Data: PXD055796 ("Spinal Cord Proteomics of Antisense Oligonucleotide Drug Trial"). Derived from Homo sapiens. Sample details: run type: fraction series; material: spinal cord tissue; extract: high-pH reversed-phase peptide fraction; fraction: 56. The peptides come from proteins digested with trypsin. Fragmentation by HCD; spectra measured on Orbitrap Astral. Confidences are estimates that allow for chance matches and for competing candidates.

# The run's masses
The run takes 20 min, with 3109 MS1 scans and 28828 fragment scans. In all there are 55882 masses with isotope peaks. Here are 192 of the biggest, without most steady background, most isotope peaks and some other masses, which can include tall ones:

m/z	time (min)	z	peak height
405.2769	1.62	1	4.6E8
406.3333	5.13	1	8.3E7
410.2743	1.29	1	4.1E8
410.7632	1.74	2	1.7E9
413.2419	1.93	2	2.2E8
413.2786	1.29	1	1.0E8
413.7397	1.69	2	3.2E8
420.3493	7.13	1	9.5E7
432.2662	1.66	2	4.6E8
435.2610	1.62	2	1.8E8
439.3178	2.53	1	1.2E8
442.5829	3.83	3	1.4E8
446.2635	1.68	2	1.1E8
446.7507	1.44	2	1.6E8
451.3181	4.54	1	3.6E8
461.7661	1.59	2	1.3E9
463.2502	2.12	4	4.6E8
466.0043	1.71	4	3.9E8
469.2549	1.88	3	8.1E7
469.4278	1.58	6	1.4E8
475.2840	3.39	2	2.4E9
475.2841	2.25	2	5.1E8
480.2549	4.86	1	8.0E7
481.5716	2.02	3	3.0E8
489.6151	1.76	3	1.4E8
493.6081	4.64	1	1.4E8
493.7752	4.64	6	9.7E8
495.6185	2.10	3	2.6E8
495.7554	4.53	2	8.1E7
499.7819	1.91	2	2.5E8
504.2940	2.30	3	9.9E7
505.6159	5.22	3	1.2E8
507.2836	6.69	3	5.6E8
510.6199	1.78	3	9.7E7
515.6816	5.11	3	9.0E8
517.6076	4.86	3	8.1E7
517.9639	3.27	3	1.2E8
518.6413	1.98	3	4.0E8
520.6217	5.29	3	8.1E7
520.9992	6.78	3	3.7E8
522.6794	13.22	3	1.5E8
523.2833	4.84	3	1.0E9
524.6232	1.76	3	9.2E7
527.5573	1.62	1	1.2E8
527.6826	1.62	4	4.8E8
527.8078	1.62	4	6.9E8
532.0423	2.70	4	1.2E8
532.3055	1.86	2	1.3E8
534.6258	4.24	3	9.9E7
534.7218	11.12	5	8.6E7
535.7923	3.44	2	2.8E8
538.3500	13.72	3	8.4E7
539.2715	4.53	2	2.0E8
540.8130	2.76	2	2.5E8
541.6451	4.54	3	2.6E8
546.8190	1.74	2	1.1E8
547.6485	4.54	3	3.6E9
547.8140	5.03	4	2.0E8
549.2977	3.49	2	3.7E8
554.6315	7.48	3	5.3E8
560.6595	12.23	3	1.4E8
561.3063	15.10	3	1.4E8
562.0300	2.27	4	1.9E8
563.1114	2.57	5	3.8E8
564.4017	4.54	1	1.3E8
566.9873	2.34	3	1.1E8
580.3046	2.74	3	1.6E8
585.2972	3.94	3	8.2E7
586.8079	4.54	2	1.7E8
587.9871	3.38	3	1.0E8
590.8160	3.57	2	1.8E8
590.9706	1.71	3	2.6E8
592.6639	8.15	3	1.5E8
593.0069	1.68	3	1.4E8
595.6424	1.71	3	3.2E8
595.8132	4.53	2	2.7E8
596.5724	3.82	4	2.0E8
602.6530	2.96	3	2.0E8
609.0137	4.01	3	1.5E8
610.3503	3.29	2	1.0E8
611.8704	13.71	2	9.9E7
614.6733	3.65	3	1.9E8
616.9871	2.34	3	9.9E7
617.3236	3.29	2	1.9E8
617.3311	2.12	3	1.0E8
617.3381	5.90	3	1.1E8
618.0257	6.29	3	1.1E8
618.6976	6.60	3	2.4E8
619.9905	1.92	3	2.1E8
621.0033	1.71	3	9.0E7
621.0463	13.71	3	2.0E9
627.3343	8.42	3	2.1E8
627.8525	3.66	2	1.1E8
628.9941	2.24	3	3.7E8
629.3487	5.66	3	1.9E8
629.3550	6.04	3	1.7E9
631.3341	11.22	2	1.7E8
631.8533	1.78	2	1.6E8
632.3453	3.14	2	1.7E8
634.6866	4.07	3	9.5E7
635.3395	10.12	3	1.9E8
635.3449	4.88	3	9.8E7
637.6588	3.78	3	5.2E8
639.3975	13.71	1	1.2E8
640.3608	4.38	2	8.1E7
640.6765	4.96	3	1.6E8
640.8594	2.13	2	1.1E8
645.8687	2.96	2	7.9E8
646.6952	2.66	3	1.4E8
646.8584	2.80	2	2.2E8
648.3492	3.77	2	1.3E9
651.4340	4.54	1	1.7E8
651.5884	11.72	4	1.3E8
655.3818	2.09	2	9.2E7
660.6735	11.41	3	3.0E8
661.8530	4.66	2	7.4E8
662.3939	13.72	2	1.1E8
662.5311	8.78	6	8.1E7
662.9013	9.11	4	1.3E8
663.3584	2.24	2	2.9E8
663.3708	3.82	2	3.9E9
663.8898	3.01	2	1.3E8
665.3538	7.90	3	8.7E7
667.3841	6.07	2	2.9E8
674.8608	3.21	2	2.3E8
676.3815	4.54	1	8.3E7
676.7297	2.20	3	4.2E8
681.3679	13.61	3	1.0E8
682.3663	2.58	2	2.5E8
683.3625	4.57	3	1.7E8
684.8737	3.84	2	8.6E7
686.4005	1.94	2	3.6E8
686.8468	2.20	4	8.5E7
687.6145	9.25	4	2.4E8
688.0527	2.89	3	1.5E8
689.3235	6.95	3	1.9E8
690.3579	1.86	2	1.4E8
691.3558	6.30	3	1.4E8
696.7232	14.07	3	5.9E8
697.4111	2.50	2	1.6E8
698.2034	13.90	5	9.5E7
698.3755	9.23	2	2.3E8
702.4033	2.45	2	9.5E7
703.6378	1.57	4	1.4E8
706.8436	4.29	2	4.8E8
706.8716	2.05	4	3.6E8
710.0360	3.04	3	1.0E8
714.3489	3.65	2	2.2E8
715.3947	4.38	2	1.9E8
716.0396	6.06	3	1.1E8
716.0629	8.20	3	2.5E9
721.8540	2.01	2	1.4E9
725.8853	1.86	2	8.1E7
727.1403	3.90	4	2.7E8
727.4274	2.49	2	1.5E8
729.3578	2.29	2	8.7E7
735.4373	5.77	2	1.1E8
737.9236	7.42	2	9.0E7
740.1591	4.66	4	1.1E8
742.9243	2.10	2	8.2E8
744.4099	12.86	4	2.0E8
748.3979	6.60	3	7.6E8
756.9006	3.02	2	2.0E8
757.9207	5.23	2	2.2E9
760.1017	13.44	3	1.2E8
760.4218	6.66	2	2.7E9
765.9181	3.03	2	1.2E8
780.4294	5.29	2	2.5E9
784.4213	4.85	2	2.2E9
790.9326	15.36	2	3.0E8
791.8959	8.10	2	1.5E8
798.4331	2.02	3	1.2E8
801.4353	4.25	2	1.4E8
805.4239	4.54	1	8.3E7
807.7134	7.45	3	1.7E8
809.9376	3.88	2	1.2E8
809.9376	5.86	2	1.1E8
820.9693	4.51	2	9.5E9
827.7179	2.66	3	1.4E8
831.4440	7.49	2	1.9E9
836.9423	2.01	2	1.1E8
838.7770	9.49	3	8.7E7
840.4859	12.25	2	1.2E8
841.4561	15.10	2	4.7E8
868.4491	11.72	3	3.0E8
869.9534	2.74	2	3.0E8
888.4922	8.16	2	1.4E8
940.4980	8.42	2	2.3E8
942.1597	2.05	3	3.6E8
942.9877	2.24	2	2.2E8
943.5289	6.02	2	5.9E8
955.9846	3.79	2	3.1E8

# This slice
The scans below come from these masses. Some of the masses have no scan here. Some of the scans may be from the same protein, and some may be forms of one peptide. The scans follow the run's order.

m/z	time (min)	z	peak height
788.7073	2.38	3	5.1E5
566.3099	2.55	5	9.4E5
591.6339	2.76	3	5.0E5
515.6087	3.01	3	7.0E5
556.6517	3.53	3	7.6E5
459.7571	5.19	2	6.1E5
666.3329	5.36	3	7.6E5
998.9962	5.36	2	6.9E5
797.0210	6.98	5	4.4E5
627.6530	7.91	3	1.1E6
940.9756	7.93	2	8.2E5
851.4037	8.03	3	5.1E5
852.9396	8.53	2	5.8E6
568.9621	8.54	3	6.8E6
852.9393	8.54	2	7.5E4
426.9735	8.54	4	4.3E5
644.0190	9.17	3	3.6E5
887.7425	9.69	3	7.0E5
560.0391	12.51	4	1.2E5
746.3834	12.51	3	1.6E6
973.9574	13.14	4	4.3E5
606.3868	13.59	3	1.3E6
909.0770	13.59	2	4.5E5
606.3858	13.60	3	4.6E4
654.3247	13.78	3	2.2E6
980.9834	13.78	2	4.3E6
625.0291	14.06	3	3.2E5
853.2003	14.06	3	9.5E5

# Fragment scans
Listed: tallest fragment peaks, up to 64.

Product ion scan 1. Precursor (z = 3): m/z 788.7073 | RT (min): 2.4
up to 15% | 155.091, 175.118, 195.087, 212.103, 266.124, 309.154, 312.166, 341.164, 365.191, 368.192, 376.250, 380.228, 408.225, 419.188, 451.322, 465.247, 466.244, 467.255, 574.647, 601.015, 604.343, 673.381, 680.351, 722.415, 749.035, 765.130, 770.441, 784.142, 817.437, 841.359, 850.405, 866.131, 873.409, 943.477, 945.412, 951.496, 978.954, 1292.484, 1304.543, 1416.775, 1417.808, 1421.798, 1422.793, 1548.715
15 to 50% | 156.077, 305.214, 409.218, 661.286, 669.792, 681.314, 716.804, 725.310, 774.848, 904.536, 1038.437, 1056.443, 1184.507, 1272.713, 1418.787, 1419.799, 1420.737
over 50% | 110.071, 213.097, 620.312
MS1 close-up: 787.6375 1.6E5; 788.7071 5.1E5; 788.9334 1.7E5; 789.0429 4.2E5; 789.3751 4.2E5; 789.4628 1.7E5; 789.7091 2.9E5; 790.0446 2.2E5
Proposed peptides:
1. [+304.2071]-C[+57.0215]DTC[+57.0215]SQQHQVPVPGGPVGH 99%
From: Laminin subunit alpha-5 (LAMA5, O15230)
What each peak is:
| m/z | ion |
|---|---|
| 156.077 | y1 |
| 213.097 | y2 |
| 312.166 | y3 |
| 409.218 | y4 |
| 466.244 | y5 |
| 620.312 | y7 |
| 465.247 | b1 |
| 681.314 | b3 |
| 841.359 | b4 |
| 1056.443 | b6 |
| 1184.507 | b7 |
| 661.286 | b8^2+ |
| 725.310 | b9^2+ |
| 1548.715 | b10 |
| 774.848 | b10^2+ |
| 195.087 | y2-H2O |
| 1038.437 | b6-H2O |
| 1304.543 | b8-NH3 |
| 716.804 | b9-NH3^2+ |
| 212.103 | int. PGG |
| 266.124 | int. QH |
| 365.191 | int. HQV |
| 408.225 | int. PVPGG |
| 110.071 | immonium H |
| 305.214 | cleaved tag |

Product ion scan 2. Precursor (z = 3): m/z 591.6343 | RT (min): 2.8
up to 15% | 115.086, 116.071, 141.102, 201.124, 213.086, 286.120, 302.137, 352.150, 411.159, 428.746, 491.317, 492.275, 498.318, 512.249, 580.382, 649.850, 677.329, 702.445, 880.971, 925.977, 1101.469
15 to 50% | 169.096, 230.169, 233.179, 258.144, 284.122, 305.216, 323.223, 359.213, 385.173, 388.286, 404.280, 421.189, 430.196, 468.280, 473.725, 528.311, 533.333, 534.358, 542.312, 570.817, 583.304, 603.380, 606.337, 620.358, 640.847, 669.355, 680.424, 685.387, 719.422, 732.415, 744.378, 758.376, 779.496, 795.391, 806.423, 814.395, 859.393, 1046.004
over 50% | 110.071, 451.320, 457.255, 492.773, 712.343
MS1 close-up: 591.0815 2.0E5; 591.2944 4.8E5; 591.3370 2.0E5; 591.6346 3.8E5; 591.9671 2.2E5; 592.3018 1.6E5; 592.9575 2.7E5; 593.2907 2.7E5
Proposed peptides:
1. [+304.2071]-SVEVHGAVGASGC[+57.0215]PAA 99%
From: Laminin subunit alpha-5 (LAMA5, O15230)
What each peak is:
| m/z | ion |
|---|---|
| 258.144 | y3 |
| 491.317 | b2 |
| 620.358 | b3 |
| 719.422 | b4 |
| 428.746 | b5^2+ |
| 457.255 | b6^2+ |
| 492.773 | b7^2+ |
| 542.312 | b8^2+ |
| 570.817 | b9^2+ |
| 606.337 | b10^2+ |
| 649.850 | b11^2+ |
| 758.376 | b13^2+ |
| 640.847 | b11-H2O^2+ |
| 669.355 | b12-H2O^2+ |
| 110.071 | immonium H |

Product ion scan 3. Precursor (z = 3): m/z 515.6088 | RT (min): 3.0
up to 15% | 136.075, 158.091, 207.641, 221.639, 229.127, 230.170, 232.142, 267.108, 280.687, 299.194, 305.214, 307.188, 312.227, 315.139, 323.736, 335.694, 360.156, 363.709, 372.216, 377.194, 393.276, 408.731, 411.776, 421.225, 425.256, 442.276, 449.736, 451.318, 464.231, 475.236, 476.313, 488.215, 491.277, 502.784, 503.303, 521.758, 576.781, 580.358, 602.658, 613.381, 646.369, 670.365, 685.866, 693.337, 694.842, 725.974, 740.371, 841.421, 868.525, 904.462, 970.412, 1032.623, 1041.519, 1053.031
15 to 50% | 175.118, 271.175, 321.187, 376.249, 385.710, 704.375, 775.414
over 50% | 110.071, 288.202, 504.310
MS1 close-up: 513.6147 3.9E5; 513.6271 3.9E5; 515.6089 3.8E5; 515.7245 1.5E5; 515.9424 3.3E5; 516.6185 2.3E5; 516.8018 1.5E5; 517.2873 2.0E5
Proposed peptides:
1. [+304.2071]-AQHEAGLMDLR 99%
From: Laminin subunit alpha-5 (LAMA5, O15230)
What each peak is:
| m/z | ion |
|---|---|
| 175.118 | y1 |
| 288.202 | y2 |
| 704.375 | y6 |
| 775.414 | y7 |
| 904.462 | y8 |
| 1041.519 | y9 |
| 376.249 | b1 |
| 504.310 | b2 |
| 321.187 | b3^2+ |
| 385.710 | b4^2+ |
| 421.225 | b5^2+ |
| 449.736 | b6^2+ |
| 685.866 | b10^2+ |
| 158.091 | y1-NH3 |
| 271.175 | y2-NH3 |
| 576.781 | y10-NH3^2+ |
| 377.194 | b4-NH3^2+ |
| 476.313 | a2 |
| 613.381 | a3 |
| 267.108 | int. HE |
| 360.156 | int. LMD |
| 110.071 | immonium H |
| 305.214 | cleaved tag |

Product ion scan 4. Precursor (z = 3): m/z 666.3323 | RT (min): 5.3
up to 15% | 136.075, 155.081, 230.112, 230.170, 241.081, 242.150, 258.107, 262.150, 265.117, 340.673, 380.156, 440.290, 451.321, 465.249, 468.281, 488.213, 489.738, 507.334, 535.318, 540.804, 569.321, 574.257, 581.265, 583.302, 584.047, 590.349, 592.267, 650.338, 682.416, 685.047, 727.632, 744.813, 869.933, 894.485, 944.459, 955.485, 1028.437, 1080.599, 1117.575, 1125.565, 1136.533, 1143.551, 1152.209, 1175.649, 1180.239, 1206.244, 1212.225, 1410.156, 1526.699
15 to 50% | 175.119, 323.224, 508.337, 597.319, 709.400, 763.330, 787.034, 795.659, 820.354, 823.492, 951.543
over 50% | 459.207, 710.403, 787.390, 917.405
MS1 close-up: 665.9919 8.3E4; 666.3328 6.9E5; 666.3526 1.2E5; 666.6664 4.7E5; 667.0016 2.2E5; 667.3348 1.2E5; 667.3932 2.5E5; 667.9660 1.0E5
Proposed peptides:
1. [+304.2071]-YELLQEPGGGGSGGESR 99%
From: Protocadherin-7 (PCDH7, O60245)
What each peak is:
| m/z | ion |
|---|---|
| 175.119 | y1 |
| 262.150 | y2 |
| 592.267 | y6 |
| 763.330 | y9 |
| 820.354 | y10 |
| 917.405 | y11 |
| 459.207 | y11^2+ |
| 468.281 | b1 |
| 597.319 | b2 |
| 710.403 | b3 |
| 823.492 | b4 |
| 951.543 | b5 |
| 488.213 | y5-NH3 |
| 574.257 | y6-H2O |
| 1028.437 | y12-H2O |
| 569.321 | a2 |
| 682.416 | a3 |
| 155.081 | int. PG |
| 230.112 | int. QE-CO |
| 242.150 | int. LQ |
| 258.107 | int. QE |
| 136.075 | immonium Y |

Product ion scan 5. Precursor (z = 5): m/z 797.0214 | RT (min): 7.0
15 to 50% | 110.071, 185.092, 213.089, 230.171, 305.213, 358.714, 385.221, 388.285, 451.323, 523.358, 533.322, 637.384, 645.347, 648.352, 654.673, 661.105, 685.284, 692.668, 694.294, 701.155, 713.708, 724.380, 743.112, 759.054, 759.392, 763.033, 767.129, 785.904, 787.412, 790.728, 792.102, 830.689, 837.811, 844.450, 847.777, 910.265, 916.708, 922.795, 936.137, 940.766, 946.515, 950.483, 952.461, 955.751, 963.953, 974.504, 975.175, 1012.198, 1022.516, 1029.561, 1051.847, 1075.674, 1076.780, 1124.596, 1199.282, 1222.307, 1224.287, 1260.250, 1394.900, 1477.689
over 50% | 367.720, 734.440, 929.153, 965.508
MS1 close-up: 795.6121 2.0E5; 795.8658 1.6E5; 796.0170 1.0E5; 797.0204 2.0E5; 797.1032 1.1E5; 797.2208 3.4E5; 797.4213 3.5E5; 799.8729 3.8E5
Proposed peptides: no peptide assigned

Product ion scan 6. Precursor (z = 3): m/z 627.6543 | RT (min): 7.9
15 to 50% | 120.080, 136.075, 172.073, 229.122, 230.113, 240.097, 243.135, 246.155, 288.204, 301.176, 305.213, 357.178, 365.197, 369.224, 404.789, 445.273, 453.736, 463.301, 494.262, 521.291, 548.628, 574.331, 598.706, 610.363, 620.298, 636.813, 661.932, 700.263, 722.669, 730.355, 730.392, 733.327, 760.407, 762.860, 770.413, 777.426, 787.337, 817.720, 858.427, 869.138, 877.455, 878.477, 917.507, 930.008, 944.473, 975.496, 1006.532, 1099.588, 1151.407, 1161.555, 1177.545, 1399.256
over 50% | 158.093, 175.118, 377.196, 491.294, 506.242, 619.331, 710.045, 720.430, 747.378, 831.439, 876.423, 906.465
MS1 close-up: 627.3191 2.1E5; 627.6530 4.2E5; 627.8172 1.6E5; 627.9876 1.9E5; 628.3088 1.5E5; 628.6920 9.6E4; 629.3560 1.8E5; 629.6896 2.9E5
Proposed peptides:
1. [+304.2071]-WTQGEVEQLEMAR 99%
From: Protein KIBRA (WWC1, Q8IX03)
What each peak is:
| m/z | ion |
|---|---|
| 175.118 | y1 |
| 246.155 | y2 |
| 377.196 | y3 |
| 506.242 | y4 |
| 619.331 | y5 |
| 747.378 | y6 |
| 876.423 | y7 |
| 975.496 | y8 |
| 1161.555 | y10 |
| 491.294 | b1 |
| 777.426 | b4 |
| 906.465 | b5 |
| 158.093 | y1-NH3 |
| 730.355 | y6-NH3 |
| 858.427 | y7-H2O |
| 574.331 | b2-H2O |
| 760.407 | b4-NH3 |
| 463.301 | a1 |
| 230.113 | int. TQ |
| 243.135 | int. LE |
| 357.178 | int. VEQ |
| 305.213 | cleaved tag |

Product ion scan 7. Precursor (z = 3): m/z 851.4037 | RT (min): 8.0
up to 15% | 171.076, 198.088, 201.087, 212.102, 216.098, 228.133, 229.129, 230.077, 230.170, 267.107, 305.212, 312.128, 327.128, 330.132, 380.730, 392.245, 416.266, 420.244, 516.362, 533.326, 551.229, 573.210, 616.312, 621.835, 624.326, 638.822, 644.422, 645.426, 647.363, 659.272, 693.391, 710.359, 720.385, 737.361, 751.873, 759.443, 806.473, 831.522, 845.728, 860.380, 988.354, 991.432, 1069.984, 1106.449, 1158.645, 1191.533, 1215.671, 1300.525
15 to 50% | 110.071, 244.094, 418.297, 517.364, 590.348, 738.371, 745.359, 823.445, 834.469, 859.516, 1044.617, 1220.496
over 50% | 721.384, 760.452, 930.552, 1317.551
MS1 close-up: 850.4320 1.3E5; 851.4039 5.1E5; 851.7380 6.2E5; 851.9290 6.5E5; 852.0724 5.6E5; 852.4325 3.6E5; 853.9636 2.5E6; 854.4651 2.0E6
Proposed peptides:
1. [+304.2071]-DIGMLNTSVPNDMDEQQNAR 99%
From: F-box only protein 30 (FBXO30, Q8TB52)
What each peak is:
| m/z | ion |
|---|---|
| 616.312 | y5 |
| 745.359 | y6 |
| 860.380 | y7 |
| 991.432 | y8 |
| 1106.449 | y9 |
| 1220.496 | y10 |
| 1317.551 | y11 |
| 659.272 | y11^2+ |
| 420.244 | b1 |
| 533.326 | b2 |
| 590.348 | b3 |
| 721.384 | b4 |
| 834.469 | b5 |
| 229.129 | y2-NH3 |
| 1300.525 | y11-NH3 |
| 392.245 | a1 |
| 693.391 | a4 |
| 806.473 | a5 |
| 845.728 | p-NH3^3+ |
| 327.128 | int. PND |
| 305.212 | cleaved tag |

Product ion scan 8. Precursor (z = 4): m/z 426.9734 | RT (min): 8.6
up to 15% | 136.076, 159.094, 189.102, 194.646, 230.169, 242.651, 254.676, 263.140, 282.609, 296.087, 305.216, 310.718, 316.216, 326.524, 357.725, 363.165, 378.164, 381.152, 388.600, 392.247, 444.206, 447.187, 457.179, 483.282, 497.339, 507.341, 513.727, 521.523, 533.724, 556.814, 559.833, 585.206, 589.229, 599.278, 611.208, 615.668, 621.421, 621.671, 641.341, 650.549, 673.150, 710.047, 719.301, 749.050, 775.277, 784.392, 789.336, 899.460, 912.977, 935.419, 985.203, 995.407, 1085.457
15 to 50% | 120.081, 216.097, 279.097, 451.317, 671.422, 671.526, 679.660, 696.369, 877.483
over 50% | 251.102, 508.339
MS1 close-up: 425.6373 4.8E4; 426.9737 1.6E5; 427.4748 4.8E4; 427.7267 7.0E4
Proposed peptides:
1. DYVSQFEGSALGK[+304.2071] 99%
From: Apolipoprotein A-I (APOA1, P02647)
What each peak is:
| m/z | ion |
|---|---|
| 451.317 | y1 |
| 508.339 | y2 |
| 254.676 | y2^2+ |
| 621.421 | y3 |
| 483.282 | y7^2+ |
| 556.814 | y8^2+ |
| 279.097 | b2 |
| 378.164 | b3 |
| 447.187 | b4-H2O |
| 995.407 | b9-H2O |
| 251.102 | a2 |
| 216.097 | int. SQ |
| 263.140 | int. YV |
| 363.165 | int. SQF |
| 120.081 | immonium F |
| 136.076 | immonium Y |
| 305.216 | cleaved tag |

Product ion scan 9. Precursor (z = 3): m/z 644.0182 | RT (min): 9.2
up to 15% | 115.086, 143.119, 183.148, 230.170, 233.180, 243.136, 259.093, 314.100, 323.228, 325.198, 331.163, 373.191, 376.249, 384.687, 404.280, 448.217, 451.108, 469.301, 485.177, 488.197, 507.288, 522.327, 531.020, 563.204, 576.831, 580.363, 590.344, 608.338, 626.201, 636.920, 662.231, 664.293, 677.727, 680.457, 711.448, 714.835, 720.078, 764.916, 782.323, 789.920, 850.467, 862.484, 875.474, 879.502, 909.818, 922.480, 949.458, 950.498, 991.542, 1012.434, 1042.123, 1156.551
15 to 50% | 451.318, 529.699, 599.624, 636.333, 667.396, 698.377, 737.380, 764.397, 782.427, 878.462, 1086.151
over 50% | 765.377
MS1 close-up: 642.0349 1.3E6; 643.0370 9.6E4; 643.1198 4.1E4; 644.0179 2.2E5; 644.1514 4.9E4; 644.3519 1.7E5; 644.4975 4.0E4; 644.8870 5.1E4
Proposed peptides:
1. [+304.2071]-AMEEILRDSEK[+304.2071] isolated at M+1 90%
From: Rab GTPase-activating protein 1-like (RABGAP1L, Q5R372)
What each peak is:
| m/z | ion |
|---|---|
| 451.318 | y1 |
| 580.363 | y2 |
| 667.396 | y3 |
| 782.427 | y4 |
| 376.249 | b1 |
| 507.288 | b2 |
| 636.333 | b3 |
| 765.377 | b4 |
| 878.462 | b5 |
| 991.542 | b6 |
| 325.198 | y3-H2O^2+ |
| 764.397 | y4-H2O |
| 608.338 | a3 |
| 737.380 | a4 |
| 850.467 | a5 |
| 259.093 | int. EE |

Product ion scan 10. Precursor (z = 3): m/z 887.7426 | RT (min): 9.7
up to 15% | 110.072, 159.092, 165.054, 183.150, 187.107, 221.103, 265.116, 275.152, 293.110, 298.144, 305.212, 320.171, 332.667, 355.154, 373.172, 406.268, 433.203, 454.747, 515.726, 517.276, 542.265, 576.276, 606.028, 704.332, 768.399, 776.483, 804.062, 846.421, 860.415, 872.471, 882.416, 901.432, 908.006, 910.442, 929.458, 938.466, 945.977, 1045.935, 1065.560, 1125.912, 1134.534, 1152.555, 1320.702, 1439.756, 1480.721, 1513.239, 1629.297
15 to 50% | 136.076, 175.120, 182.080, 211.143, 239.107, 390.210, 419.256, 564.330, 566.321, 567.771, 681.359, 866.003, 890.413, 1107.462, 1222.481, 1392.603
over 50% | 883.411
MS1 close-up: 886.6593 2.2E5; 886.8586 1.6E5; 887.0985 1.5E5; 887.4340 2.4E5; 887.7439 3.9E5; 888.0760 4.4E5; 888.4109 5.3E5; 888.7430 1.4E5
Proposed peptides:
1. [+304.2071]-NFDSDISSVGIDGC[+57.0215]WQADSQR 99%
From: E3 ubiquitin-protein transferase RMND5A (RMND5A, Q9H871)
What each peak is:
| m/z | ion |
|---|---|
| 175.120 | y1 |
| 390.210 | y3 |
| 576.276 | y5 |
| 704.332 | y6 |
| 890.413 | y7 |
| 1107.462 | y9 |
| 1222.481 | y10 |
| 1392.603 | y12 |
| 419.256 | b1 |
| 566.321 | b2 |
| 681.359 | b3 |
| 768.399 | b4 |
| 883.411 | b5 |
| 1439.756 | b11 |
| 1152.555 | b8-H2O |
| 187.107 | int. SV |
| 159.092 | immonium W |
| 305.212 | cleaved tag |

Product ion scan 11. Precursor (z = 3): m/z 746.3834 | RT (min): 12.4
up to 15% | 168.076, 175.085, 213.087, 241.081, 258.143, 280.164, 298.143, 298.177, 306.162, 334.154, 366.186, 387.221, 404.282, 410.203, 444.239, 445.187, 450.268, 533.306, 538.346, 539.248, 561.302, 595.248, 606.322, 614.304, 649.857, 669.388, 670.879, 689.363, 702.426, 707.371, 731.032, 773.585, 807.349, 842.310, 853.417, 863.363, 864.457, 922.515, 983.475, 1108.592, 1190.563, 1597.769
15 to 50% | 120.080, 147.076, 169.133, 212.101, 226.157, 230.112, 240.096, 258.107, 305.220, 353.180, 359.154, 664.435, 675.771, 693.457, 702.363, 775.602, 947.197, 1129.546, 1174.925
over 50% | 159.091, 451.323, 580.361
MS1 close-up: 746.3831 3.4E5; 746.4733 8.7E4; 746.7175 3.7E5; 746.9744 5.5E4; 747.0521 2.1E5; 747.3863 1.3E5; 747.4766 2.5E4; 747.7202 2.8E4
Proposed peptides:
1. EQLGPVTQEFWDNLEK[+304.2071] 90%
From: Apolipoprotein A-I (APOA1, P02647)
What each peak is:
| m/z | ion |
|---|---|
| 451.323 | y1 |
| 580.361 | y2 |
| 922.515 | y5 |
| 1108.592 | y6 |
| 258.107 | b2 |
| 1129.546 | b10 |
| 240.096 | b2-H2O |
| 241.081 | b2-NH3 |
| 353.180 | b3-H2O |
| 410.203 | b4-H2O |
| 606.322 | b6-H2O |
| 707.371 | b7-H2O |
| 230.112 | a2 |
| 280.164 | int. PVT-H2O |
| 298.177 | int. PVT |
| 334.154 | int. FW |
| 359.154 | int. TQE |
| 120.080 | immonium F |
| 159.091 | immonium W |

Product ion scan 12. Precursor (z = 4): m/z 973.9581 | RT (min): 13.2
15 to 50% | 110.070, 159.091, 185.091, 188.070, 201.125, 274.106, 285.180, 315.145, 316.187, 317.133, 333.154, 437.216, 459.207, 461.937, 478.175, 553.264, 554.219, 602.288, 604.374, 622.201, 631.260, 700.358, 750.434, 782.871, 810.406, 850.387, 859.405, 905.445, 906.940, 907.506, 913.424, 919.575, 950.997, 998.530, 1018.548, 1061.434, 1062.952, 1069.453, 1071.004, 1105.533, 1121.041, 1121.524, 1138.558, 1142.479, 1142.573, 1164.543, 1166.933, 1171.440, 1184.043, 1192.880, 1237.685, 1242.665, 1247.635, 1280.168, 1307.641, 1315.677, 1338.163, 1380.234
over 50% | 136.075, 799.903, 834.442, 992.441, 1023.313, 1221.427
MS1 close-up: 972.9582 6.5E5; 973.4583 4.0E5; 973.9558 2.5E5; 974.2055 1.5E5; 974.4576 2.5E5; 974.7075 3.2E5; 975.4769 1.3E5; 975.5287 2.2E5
Proposed peptides:
1. [+304.2071]-EEMEMDPK[+304.2071]PDLDSDSWC[+57.0215]LLGTDSC[+57.0215]RPSL isolated at M+1 50%
From: Serine/threonine-protein kinase Nek9 (NEK9, Q8TD19), if the peptide is right
What each peak is:
| m/z | ion |
|---|---|
| 316.187 | y3 |
| 992.441 | y9 |
| 1105.533 | y10 |
| 553.264 | y10^2+ |
| 782.871 | y13^2+ |
| 1069.453 | b6 |
| 799.903 | b8^2+ |
| 1121.041 | b14^2+ |
| 1164.543 | b15^2+ |
| 1192.880 | b25^3+ |
| 201.125 | y2-H2O |
| 459.207 | y8-H2O^2+ |
| 274.106 | int. GTD |
| 159.091 | immonium W |

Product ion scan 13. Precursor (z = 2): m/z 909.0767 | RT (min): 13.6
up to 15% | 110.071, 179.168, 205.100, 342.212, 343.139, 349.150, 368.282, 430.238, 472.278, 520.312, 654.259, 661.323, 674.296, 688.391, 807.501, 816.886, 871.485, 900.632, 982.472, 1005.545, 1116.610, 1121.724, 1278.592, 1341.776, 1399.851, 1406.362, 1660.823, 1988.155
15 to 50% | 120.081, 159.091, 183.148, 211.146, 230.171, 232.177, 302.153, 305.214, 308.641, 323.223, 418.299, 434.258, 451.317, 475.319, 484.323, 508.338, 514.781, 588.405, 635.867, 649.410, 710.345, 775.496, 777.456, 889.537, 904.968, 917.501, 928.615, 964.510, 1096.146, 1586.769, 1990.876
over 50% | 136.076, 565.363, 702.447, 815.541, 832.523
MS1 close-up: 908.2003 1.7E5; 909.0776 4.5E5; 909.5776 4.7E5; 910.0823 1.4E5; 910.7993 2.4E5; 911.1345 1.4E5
Proposed peptides:
1. [+304.2071]-LGINLLGGPLGGK[+304.2071] 99%
From: Serine/threonine-protein kinase Nek9 (NEK9, Q8TD19)
What each peak is:
| m/z | ion |
|---|---|
| 451.317 | y1 |
| 508.338 | y2 |
| 565.363 | y3 |
| 775.496 | y5 |
| 832.523 | y6 |
| 889.537 | y7 |
| 1399.851 | y12 |
| 418.299 | b1 |
| 475.319 | b2 |
| 588.405 | b3 |
| 702.447 | b4 |
| 815.541 | b5 |
| 928.615 | b6 |
| 305.214 | cleaved tag |

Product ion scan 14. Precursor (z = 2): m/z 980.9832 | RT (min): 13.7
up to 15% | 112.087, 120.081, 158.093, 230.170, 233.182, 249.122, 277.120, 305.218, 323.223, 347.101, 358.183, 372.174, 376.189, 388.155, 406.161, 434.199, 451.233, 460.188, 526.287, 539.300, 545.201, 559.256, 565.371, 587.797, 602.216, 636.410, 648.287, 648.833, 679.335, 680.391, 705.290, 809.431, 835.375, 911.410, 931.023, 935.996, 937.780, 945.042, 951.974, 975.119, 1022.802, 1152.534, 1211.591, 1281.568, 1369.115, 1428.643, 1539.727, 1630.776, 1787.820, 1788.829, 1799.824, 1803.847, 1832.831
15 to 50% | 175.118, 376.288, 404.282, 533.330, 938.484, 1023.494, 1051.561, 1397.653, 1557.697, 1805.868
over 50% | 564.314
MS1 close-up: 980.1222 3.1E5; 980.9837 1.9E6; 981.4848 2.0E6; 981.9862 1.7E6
Proposed peptides:
1. [+304.2071]-VEFEELC[+57.0215]ADLFER 99%
From: Hypoxia up-regulated protein 1 (HYOU1, Q9Y4L1)
What each peak is:
| m/z | ion |
|---|---|
| 175.118 | y1 |
| 451.233 | y3 |
| 564.314 | y4 |
| 679.335 | y5 |
| 1023.494 | y8 |
| 1152.534 | y9 |
| 1281.568 | y10 |
| 1428.643 | y11 |
| 1557.697 | y12 |
| 404.282 | b1 |
| 533.330 | b2 |
| 680.391 | b3 |
| 809.431 | b4 |
| 938.484 | b5 |
| 1051.561 | b6 |
| 1211.591 | b7 |
| 1397.653 | b9 |
| 158.093 | y1-NH3 |
| 434.199 | y3-NH3 |
| 376.288 | a1 |
| 347.101 | int. C[+57.0215]AD |
| 372.174 | int. EEL |
| 376.189 | int. DLF |
| 406.161 | int. EFE |
| 460.188 | int. LC[+57.0215]AD |
| 112.087 | immonium R-NH3 |
| 120.081 | immonium F |

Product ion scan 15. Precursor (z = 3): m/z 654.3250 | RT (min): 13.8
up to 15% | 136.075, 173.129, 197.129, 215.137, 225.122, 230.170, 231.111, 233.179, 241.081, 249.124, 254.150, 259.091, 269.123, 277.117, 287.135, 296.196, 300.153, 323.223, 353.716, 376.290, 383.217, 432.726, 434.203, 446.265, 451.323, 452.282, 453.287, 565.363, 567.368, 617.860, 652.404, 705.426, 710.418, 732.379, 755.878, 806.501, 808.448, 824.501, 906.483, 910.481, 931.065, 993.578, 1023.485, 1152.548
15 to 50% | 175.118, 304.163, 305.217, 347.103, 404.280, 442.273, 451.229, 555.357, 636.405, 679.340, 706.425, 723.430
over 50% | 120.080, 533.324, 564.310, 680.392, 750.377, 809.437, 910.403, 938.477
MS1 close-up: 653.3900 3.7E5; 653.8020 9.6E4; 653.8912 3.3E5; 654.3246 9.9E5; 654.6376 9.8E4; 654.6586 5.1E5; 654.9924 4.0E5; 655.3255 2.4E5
Same neutral mass as scan 14, in a different charge state and at about the same time. The peaks in common include scan 14's b4, b5, y1, y3, y4, y5, y8 and y9.
Proposed peptides:
1. [+304.2071]-VEFEELC[+57.0215]ADLFER 99%
From: Hypoxia up-regulated protein 1 (HYOU1, Q9Y4L1)
What each peak is:
| m/z | ion |
|---|---|
| 175.118 | y1 |
| 304.163 | y2 |
| 451.229 | y3 |
| 564.310 | y4 |
| 679.340 | y5 |
| 750.377 | y6 |
| 910.403 | y7 |
| 1023.485 | y8 |
| 1152.548 | y9 |
| 404.280 | b1 |
| 533.324 | b2 |
| 680.392 | b3 |
| 809.437 | b4 |
| 938.477 | b5 |
| 287.135 | y2-NH3 |
| 434.203 | y3-NH3 |
| 376.290 | a1 |
| 652.404 | a3 |
| 910.481 | a5 |
| 241.081 | int. EE-H2O |
| 249.124 | int. EF-CO |
| 259.091 | int. EE |
| 277.117 | int. EF |
| 300.153 | int. ADL |
| 347.103 | int. C[+57.0215]AD |
| 120.080 | immonium F |

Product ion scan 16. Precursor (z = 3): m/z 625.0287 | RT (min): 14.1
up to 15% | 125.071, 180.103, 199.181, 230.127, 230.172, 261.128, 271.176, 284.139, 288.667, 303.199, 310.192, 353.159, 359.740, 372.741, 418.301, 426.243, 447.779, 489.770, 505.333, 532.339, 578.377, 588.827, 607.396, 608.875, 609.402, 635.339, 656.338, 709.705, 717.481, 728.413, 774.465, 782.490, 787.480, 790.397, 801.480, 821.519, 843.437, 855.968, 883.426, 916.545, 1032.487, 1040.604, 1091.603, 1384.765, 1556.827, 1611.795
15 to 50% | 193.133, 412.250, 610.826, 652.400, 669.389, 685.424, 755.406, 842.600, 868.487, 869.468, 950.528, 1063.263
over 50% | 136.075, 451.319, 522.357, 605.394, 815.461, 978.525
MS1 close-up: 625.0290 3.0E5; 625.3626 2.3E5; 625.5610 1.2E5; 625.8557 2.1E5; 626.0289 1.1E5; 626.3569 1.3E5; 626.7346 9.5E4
Proposed peptides:
1. [+304.2071]-LSFYYLIM[+15.9949]AK[+304.2071] 99%
From: Alpha-2-macroglobulin (A2M, P01023)
What each peak is:
| m/z | ion |
|---|---|
| 451.319 | y1 |
| 522.357 | y2 |
| 669.389 | y3 |
| 782.490 | y4 |
| 418.301 | b1 |
| 505.333 | b2 |
| 652.400 | b3 |
| 815.461 | b4 |
| 978.525 | b5 |
| 1091.603 | b6 |
| 605.394 | y3-CH4SO |
| 950.528 | a5 |
| 136.075 | immonium Y |

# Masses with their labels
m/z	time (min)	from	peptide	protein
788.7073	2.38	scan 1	[+304.2071]-C[+57.0215]DTC[+57.0215]SQQHQVPVPGGPVGH	LAMA5
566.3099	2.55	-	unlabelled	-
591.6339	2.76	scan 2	[+304.2071]-SVEVHGAVGASGC[+57.0215]PAA	LAMA5
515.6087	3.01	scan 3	[+304.2071]-AQHEAGLMDLR	LAMA5
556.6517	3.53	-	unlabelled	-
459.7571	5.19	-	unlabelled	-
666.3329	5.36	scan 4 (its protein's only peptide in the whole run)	[+304.2071]-YELLQEPGGGGSGGESR	PCDH7 (rests on one peptide)
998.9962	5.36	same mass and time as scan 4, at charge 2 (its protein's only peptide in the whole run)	[+304.2071]-YELLQEPGGGGSGGESR	PCDH7 (rests on one peptide)
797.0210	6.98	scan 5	unlabelled	-
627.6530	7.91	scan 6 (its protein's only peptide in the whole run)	[+304.2071]-WTQGEVEQLEMAR	WWC1 (rests on one peptide)
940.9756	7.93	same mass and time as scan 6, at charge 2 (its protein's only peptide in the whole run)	[+304.2071]-WTQGEVEQLEMAR	WWC1 (rests on one peptide)
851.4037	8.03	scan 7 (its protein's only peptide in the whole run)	[+304.2071]-DIGMLNTSVPNDMDEQQNAR	FBXO30 (rests on one peptide)
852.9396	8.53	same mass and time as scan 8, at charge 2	DYVSQFEGSALGK[+304.2071]	APOA1
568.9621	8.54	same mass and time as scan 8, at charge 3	DYVSQFEGSALGK[+304.2071]	APOA1
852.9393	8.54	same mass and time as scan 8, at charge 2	DYVSQFEGSALGK[+304.2071]	APOA1
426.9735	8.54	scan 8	DYVSQFEGSALGK[+304.2071]	APOA1
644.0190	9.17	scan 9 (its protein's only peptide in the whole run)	[+304.2071]-AMEEILRDSEK[+304.2071] isolated at M+1	RABGAP1L (rests on one peptide)
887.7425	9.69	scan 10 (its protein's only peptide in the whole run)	[+304.2071]-NFDSDISSVGIDGC[+57.0215]WQADSQR	RMND5A (rests on one peptide)
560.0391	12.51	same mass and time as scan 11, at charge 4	EQLGPVTQEFWDNLEK[+304.2071]	APOA1
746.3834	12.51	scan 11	EQLGPVTQEFWDNLEK[+304.2071]	APOA1
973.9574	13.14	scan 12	[+304.2071]-EEMEMDPK[+304.2071]PDLDSDSWC[+57.0215]LLGTDSC[+57.0215]RPSL isolated at M+1 (only a guess)	NEK9, if the peptide is right
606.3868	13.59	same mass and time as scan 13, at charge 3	[+304.2071]-LGINLLGGPLGGK[+304.2071]	NEK9
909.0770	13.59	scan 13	[+304.2071]-LGINLLGGPLGGK[+304.2071]	NEK9
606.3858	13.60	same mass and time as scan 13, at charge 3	[+304.2071]-LGINLLGGPLGGK[+304.2071]	NEK9
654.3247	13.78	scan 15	[+304.2071]-VEFEELC[+57.0215]ADLFER	HYOU1
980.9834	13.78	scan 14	[+304.2071]-VEFEELC[+57.0215]ADLFER	HYOU1
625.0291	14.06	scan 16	[+304.2071]-LSFYYLIM[+15.9949]AK[+304.2071]	A2M
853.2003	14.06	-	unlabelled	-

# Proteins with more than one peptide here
- Scans 1, 2 and 3: 3 peptides of Laminin subunit alpha-5 (LAMA5, O15230). These scans cover residues 2142-2160, 2375-2385 and 3680-3695 of its 3695 residues.
- Scans 8 and 11: 2 peptides of Apolipoprotein A-I (APOA1, P02647). These scans cover residues 52-64 and 86-101 of its 267 residues.